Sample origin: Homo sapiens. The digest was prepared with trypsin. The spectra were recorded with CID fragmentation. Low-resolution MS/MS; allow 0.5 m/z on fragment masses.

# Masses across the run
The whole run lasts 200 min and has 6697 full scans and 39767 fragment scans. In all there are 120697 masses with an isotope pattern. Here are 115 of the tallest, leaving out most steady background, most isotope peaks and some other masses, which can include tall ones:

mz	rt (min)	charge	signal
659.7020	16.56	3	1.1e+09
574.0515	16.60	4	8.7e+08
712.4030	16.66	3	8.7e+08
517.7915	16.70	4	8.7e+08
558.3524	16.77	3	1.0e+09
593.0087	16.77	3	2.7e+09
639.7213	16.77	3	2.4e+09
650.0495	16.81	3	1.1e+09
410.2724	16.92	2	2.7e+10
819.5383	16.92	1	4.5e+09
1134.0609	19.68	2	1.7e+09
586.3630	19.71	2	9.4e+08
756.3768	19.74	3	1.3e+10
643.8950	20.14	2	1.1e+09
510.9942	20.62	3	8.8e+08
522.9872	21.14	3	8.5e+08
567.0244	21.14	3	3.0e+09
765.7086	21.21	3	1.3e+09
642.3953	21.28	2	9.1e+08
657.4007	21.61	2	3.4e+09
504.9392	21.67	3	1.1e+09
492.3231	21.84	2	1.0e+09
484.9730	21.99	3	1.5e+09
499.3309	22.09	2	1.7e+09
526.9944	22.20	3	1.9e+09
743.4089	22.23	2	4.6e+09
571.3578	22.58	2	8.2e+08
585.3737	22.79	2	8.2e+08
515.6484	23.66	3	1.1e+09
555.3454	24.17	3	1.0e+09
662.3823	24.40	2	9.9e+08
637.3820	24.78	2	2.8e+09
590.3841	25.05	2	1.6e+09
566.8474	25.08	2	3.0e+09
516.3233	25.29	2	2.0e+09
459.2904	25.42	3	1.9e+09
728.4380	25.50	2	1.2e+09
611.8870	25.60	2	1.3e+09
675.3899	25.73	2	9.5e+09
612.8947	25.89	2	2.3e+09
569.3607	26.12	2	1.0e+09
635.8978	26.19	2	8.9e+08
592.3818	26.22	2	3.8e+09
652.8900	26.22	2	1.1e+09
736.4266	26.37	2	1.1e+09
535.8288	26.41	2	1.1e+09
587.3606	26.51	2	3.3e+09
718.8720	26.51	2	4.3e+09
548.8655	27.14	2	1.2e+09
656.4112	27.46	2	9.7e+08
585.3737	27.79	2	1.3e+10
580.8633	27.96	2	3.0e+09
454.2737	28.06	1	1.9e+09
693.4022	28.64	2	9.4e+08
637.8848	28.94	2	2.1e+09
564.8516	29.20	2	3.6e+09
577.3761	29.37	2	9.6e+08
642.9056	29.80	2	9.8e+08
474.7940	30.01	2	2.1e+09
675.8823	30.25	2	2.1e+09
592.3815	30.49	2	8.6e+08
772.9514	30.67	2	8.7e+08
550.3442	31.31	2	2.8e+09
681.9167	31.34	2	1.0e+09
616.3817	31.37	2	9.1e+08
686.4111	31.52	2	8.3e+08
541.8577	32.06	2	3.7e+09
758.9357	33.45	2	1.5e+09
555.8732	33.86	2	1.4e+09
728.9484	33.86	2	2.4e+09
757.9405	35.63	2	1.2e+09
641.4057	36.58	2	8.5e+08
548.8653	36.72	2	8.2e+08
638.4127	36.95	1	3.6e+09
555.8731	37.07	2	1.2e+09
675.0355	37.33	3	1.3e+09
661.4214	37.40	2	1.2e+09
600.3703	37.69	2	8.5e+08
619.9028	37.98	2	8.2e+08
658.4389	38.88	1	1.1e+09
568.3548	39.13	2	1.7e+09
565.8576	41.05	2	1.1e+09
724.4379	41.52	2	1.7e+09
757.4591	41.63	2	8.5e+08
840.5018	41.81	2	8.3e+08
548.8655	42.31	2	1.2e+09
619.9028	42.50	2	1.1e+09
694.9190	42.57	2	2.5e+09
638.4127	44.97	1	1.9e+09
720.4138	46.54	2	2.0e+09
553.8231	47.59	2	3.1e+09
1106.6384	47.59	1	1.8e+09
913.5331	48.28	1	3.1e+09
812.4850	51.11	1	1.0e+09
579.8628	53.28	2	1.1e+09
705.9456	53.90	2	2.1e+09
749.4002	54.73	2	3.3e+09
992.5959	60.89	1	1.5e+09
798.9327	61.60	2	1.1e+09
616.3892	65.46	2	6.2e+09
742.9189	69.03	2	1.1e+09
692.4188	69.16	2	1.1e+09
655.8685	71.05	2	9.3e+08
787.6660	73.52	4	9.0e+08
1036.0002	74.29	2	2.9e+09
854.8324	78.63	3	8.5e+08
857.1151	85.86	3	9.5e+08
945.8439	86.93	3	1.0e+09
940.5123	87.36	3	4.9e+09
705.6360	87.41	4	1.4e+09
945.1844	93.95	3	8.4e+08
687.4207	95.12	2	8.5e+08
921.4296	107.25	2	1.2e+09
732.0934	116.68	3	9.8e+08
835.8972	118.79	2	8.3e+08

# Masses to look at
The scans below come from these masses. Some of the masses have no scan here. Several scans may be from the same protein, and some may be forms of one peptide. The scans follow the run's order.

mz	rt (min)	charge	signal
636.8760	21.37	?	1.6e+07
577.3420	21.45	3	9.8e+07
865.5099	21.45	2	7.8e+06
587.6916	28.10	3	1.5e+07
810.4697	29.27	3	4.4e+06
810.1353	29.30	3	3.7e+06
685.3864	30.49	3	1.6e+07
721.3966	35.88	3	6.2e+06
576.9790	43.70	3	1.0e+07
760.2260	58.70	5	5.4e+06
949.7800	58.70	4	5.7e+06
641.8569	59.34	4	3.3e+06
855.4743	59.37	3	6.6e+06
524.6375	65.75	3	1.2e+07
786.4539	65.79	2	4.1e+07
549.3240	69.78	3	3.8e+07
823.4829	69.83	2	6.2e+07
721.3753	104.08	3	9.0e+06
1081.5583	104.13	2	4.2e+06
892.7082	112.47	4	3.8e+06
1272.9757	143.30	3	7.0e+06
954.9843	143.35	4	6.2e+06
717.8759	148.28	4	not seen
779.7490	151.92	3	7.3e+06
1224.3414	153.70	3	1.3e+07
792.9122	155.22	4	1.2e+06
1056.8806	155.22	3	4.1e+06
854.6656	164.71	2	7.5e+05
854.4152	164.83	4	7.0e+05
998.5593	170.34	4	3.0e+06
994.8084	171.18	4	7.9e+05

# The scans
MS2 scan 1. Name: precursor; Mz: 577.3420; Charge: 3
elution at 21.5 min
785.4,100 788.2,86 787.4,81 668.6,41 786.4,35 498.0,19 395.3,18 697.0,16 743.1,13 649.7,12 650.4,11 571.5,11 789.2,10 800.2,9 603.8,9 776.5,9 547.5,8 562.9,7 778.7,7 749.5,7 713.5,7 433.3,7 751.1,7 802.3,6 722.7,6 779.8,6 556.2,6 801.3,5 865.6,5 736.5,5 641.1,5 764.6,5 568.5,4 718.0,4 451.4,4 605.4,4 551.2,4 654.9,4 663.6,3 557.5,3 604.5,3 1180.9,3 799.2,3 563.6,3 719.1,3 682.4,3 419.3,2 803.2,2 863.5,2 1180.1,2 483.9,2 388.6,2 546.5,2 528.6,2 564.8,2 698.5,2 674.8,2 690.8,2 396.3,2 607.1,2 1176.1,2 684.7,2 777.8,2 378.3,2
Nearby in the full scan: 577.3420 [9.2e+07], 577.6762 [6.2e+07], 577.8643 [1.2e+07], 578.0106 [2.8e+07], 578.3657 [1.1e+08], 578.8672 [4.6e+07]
Proposed sequence: (+304.21)-QK(+304.21)EVIEGYR, 99%
Protein: Transforming acidic coiled-coil-containing protein 3 (TACC3, Q9Y6A5)
Annotation: 395.3 = y3, 736.5 = y6, 649.7 = y8^2, 498.0 = b3^2, 547.5 = b4^2, 603.8 = b5^2, 668.6 = b6^2, 697.0 = b7^2, 778.7 = b8^2, 571.5 = precursor-H2O^3, 396.3 = y3 iso1

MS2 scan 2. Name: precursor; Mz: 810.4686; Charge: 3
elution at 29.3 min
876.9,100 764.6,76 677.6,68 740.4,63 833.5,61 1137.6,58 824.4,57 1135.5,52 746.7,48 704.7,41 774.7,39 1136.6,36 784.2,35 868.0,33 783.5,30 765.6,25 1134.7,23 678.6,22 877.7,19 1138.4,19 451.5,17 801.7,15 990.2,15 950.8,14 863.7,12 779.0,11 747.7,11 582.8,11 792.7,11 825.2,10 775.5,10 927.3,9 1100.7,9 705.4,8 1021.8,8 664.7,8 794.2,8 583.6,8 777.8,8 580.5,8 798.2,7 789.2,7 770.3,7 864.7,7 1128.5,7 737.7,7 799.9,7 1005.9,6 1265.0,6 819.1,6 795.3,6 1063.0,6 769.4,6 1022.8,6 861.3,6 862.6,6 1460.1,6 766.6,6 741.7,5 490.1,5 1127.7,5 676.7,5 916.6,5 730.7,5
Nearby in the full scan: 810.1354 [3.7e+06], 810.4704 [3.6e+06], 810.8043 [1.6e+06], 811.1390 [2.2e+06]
Proposed sequence: (+304.21)-K(+304.21)LGAGEGGEASVSPEK(+304.21) at M+1, 99%
Protein: Treacle protein (TCOF1, Q13428)
Annotation: 451.5 = y1, 580.5 = y2, 677.6 = y3, 764.6 = y4, 863.7 = y5, 1021.8 = y7, 737.7 = b1, 490.1 = b4^2, 704.7 = b9^2, 740.4 = b10^2, 783.5 = b11^2, 833.5 = b12^2, 876.9 = b13^2, 774.7 = b11-H2O^2, 950.8 = y6 or a4, 678.6 = y3 iso1, 765.6 = y4 iso1, 864.7 = y5 iso1, 1022.8 = y7 iso1

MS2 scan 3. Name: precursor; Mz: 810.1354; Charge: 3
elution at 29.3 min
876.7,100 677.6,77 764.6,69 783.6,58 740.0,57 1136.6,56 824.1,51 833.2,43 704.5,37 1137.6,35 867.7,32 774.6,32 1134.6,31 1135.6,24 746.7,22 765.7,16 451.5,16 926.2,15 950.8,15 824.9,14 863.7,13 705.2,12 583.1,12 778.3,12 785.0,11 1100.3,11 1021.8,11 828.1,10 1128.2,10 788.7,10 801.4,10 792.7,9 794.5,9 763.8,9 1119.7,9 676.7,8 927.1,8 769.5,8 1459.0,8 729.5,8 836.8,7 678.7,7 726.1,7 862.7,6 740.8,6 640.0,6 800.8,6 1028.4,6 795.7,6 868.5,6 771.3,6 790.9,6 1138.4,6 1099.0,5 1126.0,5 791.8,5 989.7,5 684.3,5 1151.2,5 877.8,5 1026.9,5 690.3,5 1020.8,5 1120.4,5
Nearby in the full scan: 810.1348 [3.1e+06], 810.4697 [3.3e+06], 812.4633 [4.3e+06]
Proposed sequence: (+304.21)-K(+304.21)LGAGEGGEASVSPEK(+304.21), 99%
Protein: Treacle protein (TCOF1, Q13428)
Annotation: 451.5 = y1, 677.6 = y3, 764.6 = y4, 863.7 = y5, 950.8 = y6, 1021.8 = y7, 726.1 = y12^2, 583.1 = b6^2, 640.0 = b8^2, 704.5 = b9^2, 740.0 = b10^2, 783.6 = b11^2, 833.2 = b12^2, 876.7 = b13^2, 989.7 = b15^2, 746.7 = y4-H2O, 774.6 = b11-H2O^2, 824.1 = b12-H2O^2, 867.7 = b13-H2O^2, 678.7 = y3 iso1, 765.7 = y4 iso1

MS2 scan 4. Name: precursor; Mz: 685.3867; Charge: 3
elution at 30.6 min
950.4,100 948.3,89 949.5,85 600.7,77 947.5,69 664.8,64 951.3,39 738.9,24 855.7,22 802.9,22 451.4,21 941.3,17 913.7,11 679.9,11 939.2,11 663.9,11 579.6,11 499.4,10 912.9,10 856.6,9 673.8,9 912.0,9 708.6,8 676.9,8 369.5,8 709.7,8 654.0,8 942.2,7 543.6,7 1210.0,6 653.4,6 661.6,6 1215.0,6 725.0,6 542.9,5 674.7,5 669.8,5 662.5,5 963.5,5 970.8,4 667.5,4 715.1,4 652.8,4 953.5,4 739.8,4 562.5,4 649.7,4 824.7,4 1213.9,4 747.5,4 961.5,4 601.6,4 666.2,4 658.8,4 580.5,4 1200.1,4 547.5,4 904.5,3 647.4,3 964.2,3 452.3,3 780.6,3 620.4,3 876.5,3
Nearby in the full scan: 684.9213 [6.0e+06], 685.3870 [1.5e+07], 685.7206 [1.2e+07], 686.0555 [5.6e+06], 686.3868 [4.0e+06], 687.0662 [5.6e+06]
Proposed sequence: (+304.21)-K(+304.21)MESDFEQK(+304.21), 99%
Protein: Protein diaphanous homolog 1 (DIAPH1, O60610)
Annotation: 451.4 = y1, 579.6 = y2, 708.6 = y3, 855.7 = y4, 970.8 = y5, 499.4 = b3^2, 600.7 = b5^2, 673.8 = b6^2, 738.9 = b7^2, 802.9 = b8^2, 562.5 = y2-NH3, 679.9 = precursor-H2O^3, 452.3 = y1 iso1, 580.5 = y2 iso1, 856.6 = y4 iso1

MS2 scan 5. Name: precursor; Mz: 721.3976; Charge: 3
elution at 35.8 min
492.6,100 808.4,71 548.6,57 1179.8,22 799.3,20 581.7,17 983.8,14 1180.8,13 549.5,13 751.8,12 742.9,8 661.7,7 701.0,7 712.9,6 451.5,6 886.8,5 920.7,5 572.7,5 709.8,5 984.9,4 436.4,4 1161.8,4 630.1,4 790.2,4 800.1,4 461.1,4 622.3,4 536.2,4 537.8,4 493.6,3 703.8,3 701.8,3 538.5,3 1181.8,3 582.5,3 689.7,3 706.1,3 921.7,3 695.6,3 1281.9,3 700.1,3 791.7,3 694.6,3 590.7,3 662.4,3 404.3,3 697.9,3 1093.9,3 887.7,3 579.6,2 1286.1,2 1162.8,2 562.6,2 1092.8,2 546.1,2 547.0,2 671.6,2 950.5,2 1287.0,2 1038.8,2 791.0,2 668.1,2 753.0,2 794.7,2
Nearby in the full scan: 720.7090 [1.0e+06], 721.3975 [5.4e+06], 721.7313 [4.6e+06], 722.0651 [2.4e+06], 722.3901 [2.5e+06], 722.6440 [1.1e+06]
Proposed sequence: HGGVC(+57.02)APAAVATSPPGAIPK(+304.21), 99%
Protein: Transforming acidic coiled-coil-containing protein 3 (TACC3, Q9Y6A5)
Annotation: 451.5 = y1, 548.6 = y2, 661.7 = y3, 886.8 = y6, 983.8 = y7, 492.6 = y7^2, 671.6 = y11^2, 920.7 = b10, 461.1 = b10^2, 1092.8 = b12, 1179.8 = b13, 590.7 = b13^2, 751.8 = b17^2, 1161.8 = b13-H2O, 581.7 = b13-H2O^2, 799.3 = b18-H2O^2, 549.5 = y2 iso1, 887.7 = y6 iso1, 921.7 = b10 iso1, 1162.8 = b13-H2O iso1, 1180.8 = b13 iso1

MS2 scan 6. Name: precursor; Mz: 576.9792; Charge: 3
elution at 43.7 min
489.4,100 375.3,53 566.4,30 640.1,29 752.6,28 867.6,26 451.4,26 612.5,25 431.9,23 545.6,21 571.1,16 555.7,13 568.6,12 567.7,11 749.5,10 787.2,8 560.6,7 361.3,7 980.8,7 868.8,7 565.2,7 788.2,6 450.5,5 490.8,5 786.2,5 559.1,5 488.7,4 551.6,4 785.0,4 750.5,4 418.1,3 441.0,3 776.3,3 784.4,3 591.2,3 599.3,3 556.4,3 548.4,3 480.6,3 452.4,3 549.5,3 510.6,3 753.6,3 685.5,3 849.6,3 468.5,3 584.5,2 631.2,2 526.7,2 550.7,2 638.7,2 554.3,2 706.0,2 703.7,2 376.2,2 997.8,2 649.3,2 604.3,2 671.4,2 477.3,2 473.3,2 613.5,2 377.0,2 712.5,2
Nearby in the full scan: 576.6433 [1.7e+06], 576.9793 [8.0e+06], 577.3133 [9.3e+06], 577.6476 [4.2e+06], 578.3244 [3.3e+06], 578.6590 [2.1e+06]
Proposed sequence: (+304.21)-GSYHLDWDK(+304.21), 99%
Protein: Transforming acidic coiled-coil-containing protein 3 (TACC3, Q9Y6A5)
Annotation: 451.4 = y1, 566.4 = y2, 752.6 = y3, 867.6 = y4, 980.8 = y5, 612.5 = b3, 749.5 = b4, 375.3 = b4^2, 431.9 = b5^2, 489.4 = b6^2, 640.1 = b8^2, 584.5 = a3, 571.1 = precursor-H2O^3, 452.4 = y1 iso1, 613.5 = b3 iso1, 750.5 = b4 iso1, 753.6 = y3 iso1, 868.8 = y4 iso1

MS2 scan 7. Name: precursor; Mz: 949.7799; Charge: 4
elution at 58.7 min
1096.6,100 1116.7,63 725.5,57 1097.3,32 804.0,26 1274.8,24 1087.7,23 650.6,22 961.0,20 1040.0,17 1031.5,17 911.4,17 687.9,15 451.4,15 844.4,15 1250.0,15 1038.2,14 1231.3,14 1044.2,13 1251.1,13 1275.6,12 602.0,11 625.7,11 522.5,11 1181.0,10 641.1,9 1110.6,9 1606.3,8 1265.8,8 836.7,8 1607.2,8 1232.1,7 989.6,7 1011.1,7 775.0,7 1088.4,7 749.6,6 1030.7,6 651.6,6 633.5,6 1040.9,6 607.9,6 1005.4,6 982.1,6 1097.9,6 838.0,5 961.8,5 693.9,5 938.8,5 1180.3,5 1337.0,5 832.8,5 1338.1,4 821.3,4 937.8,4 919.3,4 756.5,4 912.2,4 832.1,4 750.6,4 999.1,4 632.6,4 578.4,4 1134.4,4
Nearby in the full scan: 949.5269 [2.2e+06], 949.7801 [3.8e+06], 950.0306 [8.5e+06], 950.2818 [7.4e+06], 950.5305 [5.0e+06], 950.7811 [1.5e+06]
Proposed sequence: (+304.21)-K(+304.21)QEGPATQVDSAVGTLPATSPQSTSVQAK(+304.21), 99%
Protein: a variant or close relative of Treacle protein (TCOF1, Q13428)
Annotation: 451.4 = y1, 522.5 = y2, 650.6 = y3, 749.6 = y4, 836.7 = y5, 937.8 = y6, 1250.0 = y9, 625.7 = y9^2, 1337.0 = y10, 832.1 = b10^2, 911.4 = b12^2, 961.0 = b13^2, 1040.0 = b15^2, 1096.6 = b16^2, 1180.3 = b18^2, 632.6 = y3-H2O, 633.5 = y3-NH3, 1030.7 = b15-H2O^2, 651.6 = y3 iso1, 750.6 = y4 iso1, 1251.1 = y9 iso1, 1338.1 = y10 iso1

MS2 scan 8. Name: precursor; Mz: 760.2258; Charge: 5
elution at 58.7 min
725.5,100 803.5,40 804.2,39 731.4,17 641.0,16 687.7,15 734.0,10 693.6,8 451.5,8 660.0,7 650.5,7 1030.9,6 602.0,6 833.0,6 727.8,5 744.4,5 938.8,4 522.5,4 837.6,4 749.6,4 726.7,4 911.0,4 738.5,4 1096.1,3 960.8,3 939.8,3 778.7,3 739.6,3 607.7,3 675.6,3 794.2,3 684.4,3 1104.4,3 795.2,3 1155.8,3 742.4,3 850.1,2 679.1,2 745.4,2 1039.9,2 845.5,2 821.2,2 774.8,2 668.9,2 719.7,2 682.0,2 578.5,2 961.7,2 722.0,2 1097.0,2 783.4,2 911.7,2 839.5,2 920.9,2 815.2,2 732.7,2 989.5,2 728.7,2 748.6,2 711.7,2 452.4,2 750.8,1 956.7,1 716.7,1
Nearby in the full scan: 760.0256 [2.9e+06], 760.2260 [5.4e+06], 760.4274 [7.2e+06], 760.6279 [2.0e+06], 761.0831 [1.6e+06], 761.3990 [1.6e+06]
Proposed sequence: (+304.21)-K(+304.21)QEGPATQVDSAVGTLPATSPQSTSVQAK(+304.21) at M+1, 85%
Protein: a variant or close relative of Treacle protein (TCOF1, Q13428)
Annotation: 451.5 = y1, 522.5 = y2, 650.5 = y3, 749.6 = y4, 803.5 = y13^2, 1039.9 = b15^2, 731.4 = y4-H2O, 452.4 = y1 iso1

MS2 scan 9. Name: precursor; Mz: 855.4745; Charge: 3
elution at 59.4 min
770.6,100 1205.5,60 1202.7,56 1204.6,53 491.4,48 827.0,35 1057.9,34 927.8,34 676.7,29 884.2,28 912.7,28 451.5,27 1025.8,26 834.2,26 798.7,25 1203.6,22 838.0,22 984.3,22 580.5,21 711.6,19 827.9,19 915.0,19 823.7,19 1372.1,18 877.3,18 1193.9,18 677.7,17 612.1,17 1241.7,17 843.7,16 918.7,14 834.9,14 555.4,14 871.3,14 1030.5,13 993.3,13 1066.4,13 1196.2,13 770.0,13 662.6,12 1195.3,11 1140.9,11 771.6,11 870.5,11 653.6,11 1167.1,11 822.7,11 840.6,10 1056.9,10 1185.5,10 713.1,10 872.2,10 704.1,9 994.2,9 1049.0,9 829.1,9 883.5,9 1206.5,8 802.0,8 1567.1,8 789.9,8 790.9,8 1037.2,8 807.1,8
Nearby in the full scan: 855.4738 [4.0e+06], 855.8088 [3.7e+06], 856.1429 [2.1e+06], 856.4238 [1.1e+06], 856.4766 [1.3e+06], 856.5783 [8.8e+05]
Proposed sequence: (+304.21)-EK(+304.21)DQLTTDLNSMEK(+304.21), 99%
Protein: Transforming acidic coiled-coil-containing protein 3 (TACC3, Q9Y6A5)
Annotation: 451.5 = y1, 580.5 = y2, 711.6 = y3, 798.7 = y4, 912.7 = y5, 1025.8 = y6, 1140.9 = y7, 1241.7 = y8, 1066.4 = y13^2, 491.4 = b3^2, 612.1 = b5^2, 662.6 = b6^2, 713.1 = b7^2, 770.6 = b8^2, 827.0 = b9^2, 884.2 = b10^2, 927.8 = b11^2, 993.3 = b12^2, 1057.9 = b13^2, 704.1 = b7-H2O^2, 918.7 = b11-H2O^2, 984.3 = b12-H2O^2

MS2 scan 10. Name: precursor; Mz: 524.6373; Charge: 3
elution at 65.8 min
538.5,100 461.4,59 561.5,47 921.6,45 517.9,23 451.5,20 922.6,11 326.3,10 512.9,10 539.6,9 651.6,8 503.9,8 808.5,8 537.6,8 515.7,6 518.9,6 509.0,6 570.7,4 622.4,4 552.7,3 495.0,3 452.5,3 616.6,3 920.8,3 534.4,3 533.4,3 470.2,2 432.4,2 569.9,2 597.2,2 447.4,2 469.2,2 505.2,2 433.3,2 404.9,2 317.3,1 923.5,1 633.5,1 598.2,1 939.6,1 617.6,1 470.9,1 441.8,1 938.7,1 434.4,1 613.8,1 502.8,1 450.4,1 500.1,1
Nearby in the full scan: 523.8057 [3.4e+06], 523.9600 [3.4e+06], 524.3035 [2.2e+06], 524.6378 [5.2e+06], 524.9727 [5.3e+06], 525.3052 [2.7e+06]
Proposed sequence: (+304.21)-IC(+57.02)DDLISK(+304.21), 95%
Protein: Transforming acidic coiled-coil-containing protein 3 (TACC3, Q9Y6A5)
Annotation: 451.5 = y1, 538.5 = y2, 651.6 = y3, 326.3 = y3^2, 808.5 = b4, 921.6 = b5, 461.4 = b5^2, 517.9 = b6^2, 561.5 = b7^2, 509.0 = b6-H2O^2, 539.6 = y2 iso1, 922.6 = b5 iso1

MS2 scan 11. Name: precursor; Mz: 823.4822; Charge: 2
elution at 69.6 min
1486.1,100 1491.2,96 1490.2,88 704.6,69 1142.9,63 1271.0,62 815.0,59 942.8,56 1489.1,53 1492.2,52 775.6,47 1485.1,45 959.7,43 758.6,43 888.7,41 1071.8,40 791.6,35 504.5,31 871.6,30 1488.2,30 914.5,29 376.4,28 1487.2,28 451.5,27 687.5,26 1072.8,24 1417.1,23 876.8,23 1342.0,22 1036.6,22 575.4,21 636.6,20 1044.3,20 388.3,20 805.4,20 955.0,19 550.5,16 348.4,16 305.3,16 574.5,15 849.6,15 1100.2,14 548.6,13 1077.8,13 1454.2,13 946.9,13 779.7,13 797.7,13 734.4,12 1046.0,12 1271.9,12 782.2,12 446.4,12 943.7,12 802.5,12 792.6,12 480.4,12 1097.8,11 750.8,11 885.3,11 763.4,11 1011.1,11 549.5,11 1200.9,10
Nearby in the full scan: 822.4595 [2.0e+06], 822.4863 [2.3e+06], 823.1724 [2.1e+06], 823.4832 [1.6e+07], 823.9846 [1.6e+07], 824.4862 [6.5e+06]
Proposed sequence: (+304.21)-AQAEALALQASLR, 99%
Protein: Transforming acidic coiled-coil-containing protein 3 (TACC3, Q9Y6A5)
Annotation: 446.4 = y4, 574.5 = y5, 758.6 = y7, 871.6 = y8, 942.8 = y9, 1071.8 = y10, 1142.9 = y11, 1271.0 = y12, 376.4 = b1, 504.5 = b2, 575.4 = b3, 704.6 = b4, 775.6 = b5, 888.7 = b6, 959.7 = b7, 1072.8 = b8, 1200.9 = b9, 1271.9 = b10, 348.4 = a1, 687.5 = y6 or b4-NH3, 943.7 = y9 iso1

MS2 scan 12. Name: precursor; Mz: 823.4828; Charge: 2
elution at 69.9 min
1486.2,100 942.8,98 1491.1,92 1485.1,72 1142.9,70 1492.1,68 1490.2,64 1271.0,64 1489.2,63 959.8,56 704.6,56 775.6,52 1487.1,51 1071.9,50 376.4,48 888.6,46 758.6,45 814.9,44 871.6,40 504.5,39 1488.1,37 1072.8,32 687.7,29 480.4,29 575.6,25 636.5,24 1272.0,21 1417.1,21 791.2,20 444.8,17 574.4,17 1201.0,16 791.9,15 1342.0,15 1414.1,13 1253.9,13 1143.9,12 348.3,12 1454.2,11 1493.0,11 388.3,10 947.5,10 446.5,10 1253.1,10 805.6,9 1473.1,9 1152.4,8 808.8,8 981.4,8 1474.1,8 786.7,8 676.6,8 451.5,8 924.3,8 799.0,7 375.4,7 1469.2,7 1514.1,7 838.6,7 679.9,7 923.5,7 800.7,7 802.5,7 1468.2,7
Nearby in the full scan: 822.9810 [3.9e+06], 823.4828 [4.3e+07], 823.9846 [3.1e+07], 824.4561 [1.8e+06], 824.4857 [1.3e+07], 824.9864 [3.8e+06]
The same precursor as scan 11 and at about the same time. The peaks in common include that scan's y4, y5, y7, y8, y9, y10, y11 and y12.
Proposed sequence: (+304.21)-AQAEALALQASLR, 99%
Protein: Transforming acidic coiled-coil-containing protein 3 (TACC3, Q9Y6A5)
Annotation: 375.4 = y3, 446.5 = y4, 574.4 = y5, 687.7 = y6, 758.6 = y7, 871.6 = y8, 942.8 = y9, 1071.9 = y10, 1142.9 = y11, 1271.0 = y12, 376.4 = b1, 504.5 = b2, 575.6 = b3, 704.6 = b4, 775.6 = b5, 888.6 = b6, 959.8 = b7, 1201.0 = b9, 348.3 = a1, 676.6 = a4, 1253.9 = b10-H2O or y12-NH3, 814.9 = precursor-H2O^2, 1143.9 = y11 iso1

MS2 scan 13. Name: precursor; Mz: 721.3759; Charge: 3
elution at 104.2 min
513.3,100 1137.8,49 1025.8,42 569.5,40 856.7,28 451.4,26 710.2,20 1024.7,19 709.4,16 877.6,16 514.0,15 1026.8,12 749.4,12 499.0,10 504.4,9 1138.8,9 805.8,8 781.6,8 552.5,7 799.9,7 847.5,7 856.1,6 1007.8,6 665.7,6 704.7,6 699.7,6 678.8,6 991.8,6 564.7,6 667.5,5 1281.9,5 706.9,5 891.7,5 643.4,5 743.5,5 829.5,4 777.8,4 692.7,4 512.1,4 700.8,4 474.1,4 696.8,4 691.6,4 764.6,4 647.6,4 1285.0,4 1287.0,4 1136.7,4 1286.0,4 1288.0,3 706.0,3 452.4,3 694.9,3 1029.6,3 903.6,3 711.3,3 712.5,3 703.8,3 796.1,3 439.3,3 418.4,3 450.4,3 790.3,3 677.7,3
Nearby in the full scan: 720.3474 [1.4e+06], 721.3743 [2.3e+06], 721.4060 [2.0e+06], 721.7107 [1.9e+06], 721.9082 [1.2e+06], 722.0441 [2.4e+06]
Proposed sequence: (+304.21)-MDDPNFIPFGGDTK(+304.21), 99%
Protein: Transforming acidic coiled-coil-containing protein 3 (TACC3, Q9Y6A5)
Annotation: 451.4 = y1, 552.5 = y2, 667.5 = y3, 781.6 = y5, 1025.8 = y7, 749.4 = y11^2, 877.6 = b5, 1024.7 = b6, 1137.8 = b7, 569.5 = b7^2, 856.7 = b13^2, 764.6 = y5-NH3, 504.4 = y7-H2O^2, 452.4 = y1 iso1, 1026.8 = y7 iso1

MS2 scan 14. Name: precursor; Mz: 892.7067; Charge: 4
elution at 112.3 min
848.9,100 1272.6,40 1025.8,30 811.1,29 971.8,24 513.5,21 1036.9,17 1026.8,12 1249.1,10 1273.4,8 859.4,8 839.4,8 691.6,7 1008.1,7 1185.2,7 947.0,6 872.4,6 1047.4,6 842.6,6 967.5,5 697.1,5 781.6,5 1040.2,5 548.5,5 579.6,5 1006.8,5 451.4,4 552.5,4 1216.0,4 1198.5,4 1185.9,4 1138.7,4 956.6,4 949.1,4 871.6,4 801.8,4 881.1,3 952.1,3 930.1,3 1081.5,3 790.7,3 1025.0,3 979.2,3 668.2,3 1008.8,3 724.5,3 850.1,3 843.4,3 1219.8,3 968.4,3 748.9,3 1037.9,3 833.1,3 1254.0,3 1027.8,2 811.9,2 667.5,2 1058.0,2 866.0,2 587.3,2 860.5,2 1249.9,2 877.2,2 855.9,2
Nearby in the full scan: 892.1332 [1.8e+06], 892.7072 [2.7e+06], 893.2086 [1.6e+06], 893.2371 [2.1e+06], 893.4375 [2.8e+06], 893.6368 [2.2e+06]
Compared with scan 13, this peptide measures about 1405.69 Da heavier. The peaks in common include that scan's y1, y3, y7 and y11^2. Moved by the same mass, divided by the ion's charge: that scan's b7^2 to 1272.6 (b16^2 here).
Proposed sequence: (+304.21)-GSYHLDWDK(+304.21)MDDPNFIPFGGDTK(+304.21), 99%
Protein: Transforming acidic coiled-coil-containing protein 3 (TACC3, Q9Y6A5)
Annotation: 451.4 = y1, 667.5 = y3, 724.5 = y4, 1025.8 = y7, 513.5 = y7^2, 1138.7 = y8, 748.9 = y11^2, 1036.9 = b12^2, 811.1 = b15^3, 1272.6 = b16^2, 848.9 = b16^3, 1026.8 = y7 iso1

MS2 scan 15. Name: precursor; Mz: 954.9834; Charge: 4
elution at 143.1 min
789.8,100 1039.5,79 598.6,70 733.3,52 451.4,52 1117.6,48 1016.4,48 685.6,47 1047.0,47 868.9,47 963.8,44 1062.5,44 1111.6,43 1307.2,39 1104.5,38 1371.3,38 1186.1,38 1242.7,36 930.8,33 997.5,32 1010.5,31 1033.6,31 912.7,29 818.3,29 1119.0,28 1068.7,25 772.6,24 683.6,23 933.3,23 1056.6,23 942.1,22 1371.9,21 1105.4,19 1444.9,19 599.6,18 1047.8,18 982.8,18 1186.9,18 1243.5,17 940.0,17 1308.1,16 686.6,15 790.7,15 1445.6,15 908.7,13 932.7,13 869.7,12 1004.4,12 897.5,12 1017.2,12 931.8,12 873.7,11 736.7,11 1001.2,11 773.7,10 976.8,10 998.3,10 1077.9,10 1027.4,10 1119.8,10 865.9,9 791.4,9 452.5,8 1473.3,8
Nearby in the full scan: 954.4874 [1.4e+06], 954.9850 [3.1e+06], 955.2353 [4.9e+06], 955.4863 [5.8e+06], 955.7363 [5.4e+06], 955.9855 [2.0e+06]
Proposed sequence: (+304.21)-EESFRDPAEVLGTGAEVDYLEQFGTSSFK(+304.21), 99%
Protein: Transforming acidic coiled-coil-containing protein 3 (TACC3, Q9Y6A5)
Annotation: 451.4 = y1, 598.6 = y2, 685.6 = y3, 772.6 = y4, 873.7 = y5, 930.8 = y6, 1077.9 = y7, 1068.7 = b6, 683.6 = b9^2, 733.3 = b10^2, 789.8 = b11^2, 818.3 = b12^2, 868.9 = b13^2, 897.5 = b14^2, 932.7 = b15^2, 997.5 = b16^2, 1047.0 = b17^2, 1104.5 = b18^2, 912.7 = y6-H2O, 452.5 = y1 iso1, 599.6 = y2 iso1, 686.6 = y3 iso1, 773.7 = y4 iso1, 931.8 = y6 iso1

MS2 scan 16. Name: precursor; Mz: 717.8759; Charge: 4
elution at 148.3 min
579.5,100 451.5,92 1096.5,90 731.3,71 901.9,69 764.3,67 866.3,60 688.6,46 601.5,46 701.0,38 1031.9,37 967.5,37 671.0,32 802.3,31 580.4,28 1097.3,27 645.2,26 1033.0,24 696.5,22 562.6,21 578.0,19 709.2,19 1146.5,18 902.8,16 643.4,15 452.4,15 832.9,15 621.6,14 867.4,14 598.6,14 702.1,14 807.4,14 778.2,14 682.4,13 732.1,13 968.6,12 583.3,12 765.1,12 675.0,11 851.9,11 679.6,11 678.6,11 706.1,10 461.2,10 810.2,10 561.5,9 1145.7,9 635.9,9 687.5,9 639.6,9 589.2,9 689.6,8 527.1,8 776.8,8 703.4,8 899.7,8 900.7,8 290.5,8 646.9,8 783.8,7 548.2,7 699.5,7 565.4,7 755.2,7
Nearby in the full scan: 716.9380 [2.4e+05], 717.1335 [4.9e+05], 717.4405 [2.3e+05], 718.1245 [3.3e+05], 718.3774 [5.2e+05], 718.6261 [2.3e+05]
Proposed sequence: (+304.21)-IM(+15.99)DRFEEVVYQAMEEVQK(+304.21), 99%
Protein: Transforming acidic coiled-coil-containing protein 3 (TACC3, Q9Y6A5)
Annotation: 451.5 = y1, 579.5 = y2, 290.5 = y2^2, 678.6 = y3, 807.4 = y4, 565.4 = b2, 621.6 = b7^2, 671.0 = b8^2, 802.3 = b10^2, 866.3 = b11^2, 901.9 = b12^2, 967.5 = b13^2, 1031.9 = b14^2, 1096.5 = b15^2, 1145.7 = b16^2, 561.5 = y2-H2O, 452.4 = y1 iso1, 580.4 = y2 iso1

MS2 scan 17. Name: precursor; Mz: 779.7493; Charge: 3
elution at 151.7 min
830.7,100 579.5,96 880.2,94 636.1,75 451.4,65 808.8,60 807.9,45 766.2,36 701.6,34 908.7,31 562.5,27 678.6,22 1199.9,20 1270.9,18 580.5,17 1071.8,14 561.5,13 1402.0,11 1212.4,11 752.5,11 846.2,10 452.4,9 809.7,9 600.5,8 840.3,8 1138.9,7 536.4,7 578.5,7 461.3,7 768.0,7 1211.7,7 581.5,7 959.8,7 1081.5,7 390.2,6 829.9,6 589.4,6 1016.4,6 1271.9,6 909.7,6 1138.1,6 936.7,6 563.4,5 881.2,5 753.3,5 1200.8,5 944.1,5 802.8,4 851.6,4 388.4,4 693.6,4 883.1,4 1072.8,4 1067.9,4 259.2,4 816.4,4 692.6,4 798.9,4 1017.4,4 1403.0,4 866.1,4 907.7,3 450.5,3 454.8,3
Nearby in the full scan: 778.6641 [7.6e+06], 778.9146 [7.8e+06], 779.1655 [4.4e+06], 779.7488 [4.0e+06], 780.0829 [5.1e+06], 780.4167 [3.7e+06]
Compared with scan 16, this peptide measures about 531.25 Da lighter. Recurring here: that scan's y1, y2 and y3. Moved by the same mass, divided by the ion's charge: scan 16's b11^2 to 600.5 (b7^2 here), b12^2 to 636.1 (b8^2 here), b13^2 to 701.6 (b9^2 here), b14^2 to 766.2 (b10^2 here), b15^2 to 830.7 (b11^2 here).
Proposed sequence: (+304.21)-FEEVVYQAMEEVQK(+304.21), 99%
Protein: Transforming acidic coiled-coil-containing protein 3 (TACC3, Q9Y6A5)
Annotation: 451.4 = y1, 579.5 = y2, 678.6 = y3, 807.9 = y4, 936.7 = y5, 1067.9 = y6, 1138.9 = y7, 908.7 = b5, 1071.8 = b6, 1199.9 = b7, 600.5 = b7^2, 1270.9 = b8, 636.1 = b8^2, 1402.0 = b9, 701.6 = b9^2, 766.2 = b10^2, 830.7 = b11^2, 880.2 = b12^2, 562.5 = y2-NH3, 580.5 = y2 iso1, 909.7 = b5 iso1, 1072.8 = b6 iso1, 1200.8 = b7 iso1, 1271.9 = b8 iso1, 1403.0 = b9 iso1

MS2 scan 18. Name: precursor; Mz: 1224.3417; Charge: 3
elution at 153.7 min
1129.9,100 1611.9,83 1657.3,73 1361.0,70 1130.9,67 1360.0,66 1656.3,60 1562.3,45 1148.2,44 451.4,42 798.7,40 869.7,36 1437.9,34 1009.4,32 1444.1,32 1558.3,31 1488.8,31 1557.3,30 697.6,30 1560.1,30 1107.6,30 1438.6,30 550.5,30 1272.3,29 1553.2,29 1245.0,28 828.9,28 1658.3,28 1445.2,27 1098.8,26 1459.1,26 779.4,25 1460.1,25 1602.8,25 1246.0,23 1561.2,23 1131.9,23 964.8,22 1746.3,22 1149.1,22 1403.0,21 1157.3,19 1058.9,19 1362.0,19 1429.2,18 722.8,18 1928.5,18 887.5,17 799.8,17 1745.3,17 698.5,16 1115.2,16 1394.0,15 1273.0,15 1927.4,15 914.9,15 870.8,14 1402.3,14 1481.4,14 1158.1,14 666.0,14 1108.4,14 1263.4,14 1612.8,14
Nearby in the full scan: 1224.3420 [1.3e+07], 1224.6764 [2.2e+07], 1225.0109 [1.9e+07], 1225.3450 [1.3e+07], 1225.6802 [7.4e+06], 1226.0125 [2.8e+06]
Proposed sequence: NIILEEGK(+304.21)EILVGDVGQTVDDPYATFVK(+304.21), 99%
Protein: Cofilin-1 (CFL1, P23528)
Annotation: 451.4 = y1, 550.5 = y2, 697.6 = y3, 798.7 = y4, 869.7 = y5, 1129.9 = y7, 1245.0 = y8, 1360.0 = y9, 1459.1 = y10, 1560.1 = y11, 1745.3 = y13, 1444.1 = b10, 722.8 = b10^2, 1557.3 = b11, 779.4 = b11^2, 1656.3 = b12, 828.9 = b12^2, 914.9 = b14^2, 1927.4 = b15, 1107.6 = b18^2, 1657.3 = y25-H2O^2, 698.5 = y3 iso1, 799.8 = y4 iso1, 870.8 = y5 iso1, 1130.9 = y7 iso1, 1246.0 = y8 iso1, 1361.0 = y9 iso1, 1445.2 = b10 iso1, 1460.1 = y10 iso1, 1558.3 = b11 iso1, 1561.2 = y11 iso1, 1746.3 = y13 iso1, 1928.5 = b15 iso1

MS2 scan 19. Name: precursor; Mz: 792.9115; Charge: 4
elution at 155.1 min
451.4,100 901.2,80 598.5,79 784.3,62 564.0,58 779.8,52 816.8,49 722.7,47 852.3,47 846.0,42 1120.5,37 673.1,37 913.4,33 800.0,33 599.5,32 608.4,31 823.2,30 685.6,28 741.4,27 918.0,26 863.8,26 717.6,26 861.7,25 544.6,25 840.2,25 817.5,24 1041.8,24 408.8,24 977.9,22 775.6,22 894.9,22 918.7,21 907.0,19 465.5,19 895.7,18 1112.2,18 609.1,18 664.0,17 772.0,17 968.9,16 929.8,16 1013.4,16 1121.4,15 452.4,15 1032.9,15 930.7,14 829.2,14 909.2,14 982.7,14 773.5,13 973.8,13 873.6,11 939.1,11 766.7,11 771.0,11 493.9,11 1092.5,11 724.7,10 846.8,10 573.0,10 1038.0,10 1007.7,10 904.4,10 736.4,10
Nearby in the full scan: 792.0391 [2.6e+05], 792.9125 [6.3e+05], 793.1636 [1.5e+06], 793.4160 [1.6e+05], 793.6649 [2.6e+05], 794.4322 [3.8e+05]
Against scan 15, the neutral mass is about 648.29 Da lighter. Shared peaks include scan 15's y1, y2, y3, y5 and y6. Moved by the same mass, divided by the ion's charge: that scan's b17^2 to 722.7 (b12^2 here).
Proposed sequence: (+304.21)-DPAEVLGTGAEVDYLEQFGTSSFK(+304.21), 99%
Protein: Transforming acidic coiled-coil-containing protein 3 (TACC3, Q9Y6A5)
Annotation: 451.4 = y1, 598.5 = y2, 685.6 = y3, 873.6 = y5, 930.7 = y6, 724.7 = y10^2, 863.8 = y12^2, 913.4 = y13^2, 977.9 = y14^2, 1013.4 = y15^2, 1041.8 = y16^2, 1092.5 = y17^2, 722.7 = b12^2, 861.7 = b14^2, 982.7 = b16^2, 909.2 = b15-H2O^2, 973.8 = b16-H2O^2, 1120.5 = b18^2 or y18^2, 452.4 = y1 iso1, 599.5 = y2 iso1

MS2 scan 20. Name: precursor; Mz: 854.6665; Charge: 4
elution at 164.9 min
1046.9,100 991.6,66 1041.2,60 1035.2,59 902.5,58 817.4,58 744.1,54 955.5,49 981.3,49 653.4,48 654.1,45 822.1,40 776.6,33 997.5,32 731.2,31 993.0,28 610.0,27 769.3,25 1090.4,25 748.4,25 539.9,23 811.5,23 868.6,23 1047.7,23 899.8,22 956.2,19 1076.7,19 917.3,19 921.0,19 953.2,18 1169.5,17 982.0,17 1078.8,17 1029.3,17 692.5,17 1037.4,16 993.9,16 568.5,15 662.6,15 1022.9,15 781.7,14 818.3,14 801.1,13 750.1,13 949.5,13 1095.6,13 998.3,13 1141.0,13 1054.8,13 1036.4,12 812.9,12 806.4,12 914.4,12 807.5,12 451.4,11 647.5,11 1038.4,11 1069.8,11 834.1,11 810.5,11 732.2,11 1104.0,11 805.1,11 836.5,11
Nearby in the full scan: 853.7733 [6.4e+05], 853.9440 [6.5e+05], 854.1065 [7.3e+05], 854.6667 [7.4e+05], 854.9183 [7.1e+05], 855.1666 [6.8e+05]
Proposed sequence: (+304.21)-FDPFGPIGTSPPGPNPDHLPPPGYDDMYL at M+1, 90%
Protein: Proteasome inhibitor PI31 subunit (PSMF1, Q92530)
Annotation: 921.0 = y16^2, 949.5 = y17^2, 1046.9 = y19^2, 1090.4 = y20^2, 811.5 = b4, 868.6 = b5, 836.5 = b14^2

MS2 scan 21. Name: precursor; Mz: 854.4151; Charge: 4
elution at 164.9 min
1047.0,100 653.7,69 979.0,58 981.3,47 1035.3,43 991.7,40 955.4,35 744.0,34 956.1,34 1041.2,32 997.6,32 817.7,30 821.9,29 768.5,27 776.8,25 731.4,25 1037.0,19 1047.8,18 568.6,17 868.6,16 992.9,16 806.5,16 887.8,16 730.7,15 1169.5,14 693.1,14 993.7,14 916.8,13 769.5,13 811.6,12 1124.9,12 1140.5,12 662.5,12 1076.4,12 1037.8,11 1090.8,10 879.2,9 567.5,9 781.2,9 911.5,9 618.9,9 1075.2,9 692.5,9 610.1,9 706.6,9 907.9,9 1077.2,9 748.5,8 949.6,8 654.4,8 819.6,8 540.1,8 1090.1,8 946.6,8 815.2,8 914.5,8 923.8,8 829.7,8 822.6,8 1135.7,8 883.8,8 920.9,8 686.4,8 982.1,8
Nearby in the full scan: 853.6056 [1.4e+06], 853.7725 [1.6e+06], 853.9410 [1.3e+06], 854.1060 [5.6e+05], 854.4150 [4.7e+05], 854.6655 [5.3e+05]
Proposed sequence: (+304.21)-FDPFGPIGTSPPGPNPDHLPPPGYDDMYL, 90%
Protein: Proteasome inhibitor PI31 subunit (PSMF1, Q92530)
Annotation: 815.2 = y14^2, 920.9 = y16^2, 949.6 = y17^2, 1047.0 = y19^2, 1090.1 = y20^2, 1140.5 = y21^2, 567.5 = b2, 811.6 = b4, 868.6 = b5, 1135.7 = b8, 1124.9 = b19^2

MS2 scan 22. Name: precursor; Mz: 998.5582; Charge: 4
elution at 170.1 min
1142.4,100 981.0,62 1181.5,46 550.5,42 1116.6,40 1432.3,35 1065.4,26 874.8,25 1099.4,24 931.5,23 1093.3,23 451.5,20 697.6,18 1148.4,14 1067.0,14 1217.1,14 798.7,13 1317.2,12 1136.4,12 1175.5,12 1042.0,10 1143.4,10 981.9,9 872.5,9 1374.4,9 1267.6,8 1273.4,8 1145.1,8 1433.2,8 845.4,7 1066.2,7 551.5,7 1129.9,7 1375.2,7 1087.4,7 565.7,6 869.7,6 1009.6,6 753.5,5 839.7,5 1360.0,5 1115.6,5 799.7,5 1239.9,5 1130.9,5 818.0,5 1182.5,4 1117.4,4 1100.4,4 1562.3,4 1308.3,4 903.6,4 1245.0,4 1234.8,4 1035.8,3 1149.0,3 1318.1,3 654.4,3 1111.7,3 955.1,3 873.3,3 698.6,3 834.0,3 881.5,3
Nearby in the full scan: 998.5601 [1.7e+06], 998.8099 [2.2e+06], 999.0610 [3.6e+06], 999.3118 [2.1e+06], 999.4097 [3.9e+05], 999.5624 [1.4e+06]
Proposed sequence: unassigned

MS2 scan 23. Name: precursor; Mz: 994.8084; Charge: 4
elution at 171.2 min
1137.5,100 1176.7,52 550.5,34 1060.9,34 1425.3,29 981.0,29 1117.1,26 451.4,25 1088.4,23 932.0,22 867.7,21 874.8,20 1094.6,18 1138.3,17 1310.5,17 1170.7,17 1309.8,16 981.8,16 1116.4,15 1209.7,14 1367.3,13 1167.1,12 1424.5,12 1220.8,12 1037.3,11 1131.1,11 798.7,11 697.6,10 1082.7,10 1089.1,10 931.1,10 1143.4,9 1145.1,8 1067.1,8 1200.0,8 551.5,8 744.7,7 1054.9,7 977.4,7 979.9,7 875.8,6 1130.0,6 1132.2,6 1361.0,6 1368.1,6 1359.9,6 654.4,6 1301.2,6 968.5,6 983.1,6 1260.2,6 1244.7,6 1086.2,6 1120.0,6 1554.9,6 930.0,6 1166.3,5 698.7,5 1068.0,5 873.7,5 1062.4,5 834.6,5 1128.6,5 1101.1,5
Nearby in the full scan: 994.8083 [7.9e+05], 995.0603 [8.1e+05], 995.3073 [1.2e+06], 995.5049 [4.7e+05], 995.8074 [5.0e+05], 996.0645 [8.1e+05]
Compared with scan 18, this peptide measures about 305.20 Da heavier. Recurring here: that scan's y1, y2, y3, y4 and y8. Shifted by that mass, divided by the ion's charge: that scan's b11^2 to 932.0, b12^2 to 981.0, b14^2 to 1067.1.
Proposed sequence: (+304.21)-N(+0.98)IILEEGK(+304.21)EILVGDVGQTVDDPYATFVK(+304.21), 75%
Protein: Cofilin-1 (CFL1, P23528), if the peptide is right
Annotation: 451.4 = y1, 550.5 = y2, 697.6 = y3, 798.7 = y4, 1244.7 = y8, 979.9 = y15^2, 968.5 = y21^3, 932.0 = b11^2, 981.0 = b12^2, 1067.1 = b14^2, 1117.1 = b15^2, 1145.1 = b16^2, 1209.7 = b17^2, 1367.3 = b20^2, 1424.5 = b21^2, 551.5 = y2 iso1, 698.7 = y3 iso1

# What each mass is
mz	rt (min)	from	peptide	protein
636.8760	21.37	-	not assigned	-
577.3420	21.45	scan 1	(+304.21)-QK(+304.21)EVIEGYR	TACC3
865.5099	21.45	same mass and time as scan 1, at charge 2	(+304.21)-QK(+304.21)EVIEGYR	TACC3
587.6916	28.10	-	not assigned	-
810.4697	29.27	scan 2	(+304.21)-K(+304.21)LGAGEGGEASVSPEK(+304.21) at M+1	TCOF1
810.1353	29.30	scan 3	(+304.21)-K(+304.21)LGAGEGGEASVSPEK(+304.21)	TCOF1
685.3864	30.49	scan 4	(+304.21)-K(+304.21)MESDFEQK(+304.21)	DIAPH1
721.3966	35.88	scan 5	HGGVC(+57.02)APAAVATSPPGAIPK(+304.21)	TACC3
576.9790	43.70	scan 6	(+304.21)-GSYHLDWDK(+304.21)	TACC3
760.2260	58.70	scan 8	(+304.21)-K(+304.21)QEGPATQVDSAVGTLPATSPQSTSVQAK(+304.21) at M+1	a variant or close relative of TCOF1
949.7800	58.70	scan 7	(+304.21)-K(+304.21)QEGPATQVDSAVGTLPATSPQSTSVQAK(+304.21)	a variant or close relative of TCOF1
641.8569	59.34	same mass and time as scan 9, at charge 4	(+304.21)-EK(+304.21)DQLTTDLNSMEK(+304.21)	TACC3
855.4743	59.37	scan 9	(+304.21)-EK(+304.21)DQLTTDLNSMEK(+304.21)	TACC3
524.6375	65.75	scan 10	(+304.21)-IC(+57.02)DDLISK(+304.21)	TACC3
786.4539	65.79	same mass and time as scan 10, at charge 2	(+304.21)-IC(+57.02)DDLISK(+304.21)	TACC3
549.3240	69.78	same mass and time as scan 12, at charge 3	(+304.21)-AQAEALALQASLR	TACC3
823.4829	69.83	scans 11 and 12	(+304.21)-AQAEALALQASLR	TACC3
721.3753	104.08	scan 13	(+304.21)-MDDPNFIPFGGDTK(+304.21)	TACC3
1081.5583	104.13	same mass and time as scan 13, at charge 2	(+304.21)-MDDPNFIPFGGDTK(+304.21)	TACC3
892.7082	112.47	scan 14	(+304.21)-GSYHLDWDK(+304.21)MDDPNFIPFGGDTK(+304.21)	TACC3
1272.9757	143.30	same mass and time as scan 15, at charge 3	(+304.21)-EESFRDPAEVLGTGAEVDYLEQFGTSSFK(+304.21)	TACC3
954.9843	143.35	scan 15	(+304.21)-EESFRDPAEVLGTGAEVDYLEQFGTSSFK(+304.21)	TACC3
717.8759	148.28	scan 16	(+304.21)-IM(+15.99)DRFEEVVYQAMEEVQK(+304.21)	TACC3
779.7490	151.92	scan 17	(+304.21)-FEEVVYQAMEEVQK(+304.21)	TACC3
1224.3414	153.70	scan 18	NIILEEGK(+304.21)EILVGDVGQTVDDPYATFVK(+304.21)	CFL1
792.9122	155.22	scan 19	(+304.21)-DPAEVLGTGAEVDYLEQFGTSSFK(+304.21)	TACC3
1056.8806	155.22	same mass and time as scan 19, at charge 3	(+304.21)-DPAEVLGTGAEVDYLEQFGTSSFK(+304.21)	TACC3
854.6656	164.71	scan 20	(+304.21)-FDPFGPIGTSPPGPNPDHLPPPGYDDMYL at M+1	PSMF1
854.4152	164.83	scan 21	(+304.21)-FDPFGPIGTSPPGPNPDHLPPPGYDDMYL	PSMF1
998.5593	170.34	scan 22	not assigned	-
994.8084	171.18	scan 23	(+304.21)-N(+0.98)IILEEGK(+304.21)EILVGDVGQTVDDPYATFVK(+304.21) (uncertain)	CFL1, if the peptide is right

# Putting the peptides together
- Scans 1, 5, 6, 9, 10, 11, 12, 13, 14, 15, 16, 17 and 19: 12 peptides of Transforming acidic coiled-coil-containing protein 3 (TACC3, Q9Y6A5). These scans cover residues 238-257, 401-423, 522-550, 675-692, 707-720, 732-740, 789-801 and 827-834 of its 838 residues.
- Scans 2, 3, 7 and 8: 2 peptides of Treacle protein (TCOF1, Q13428) or of its close relatives.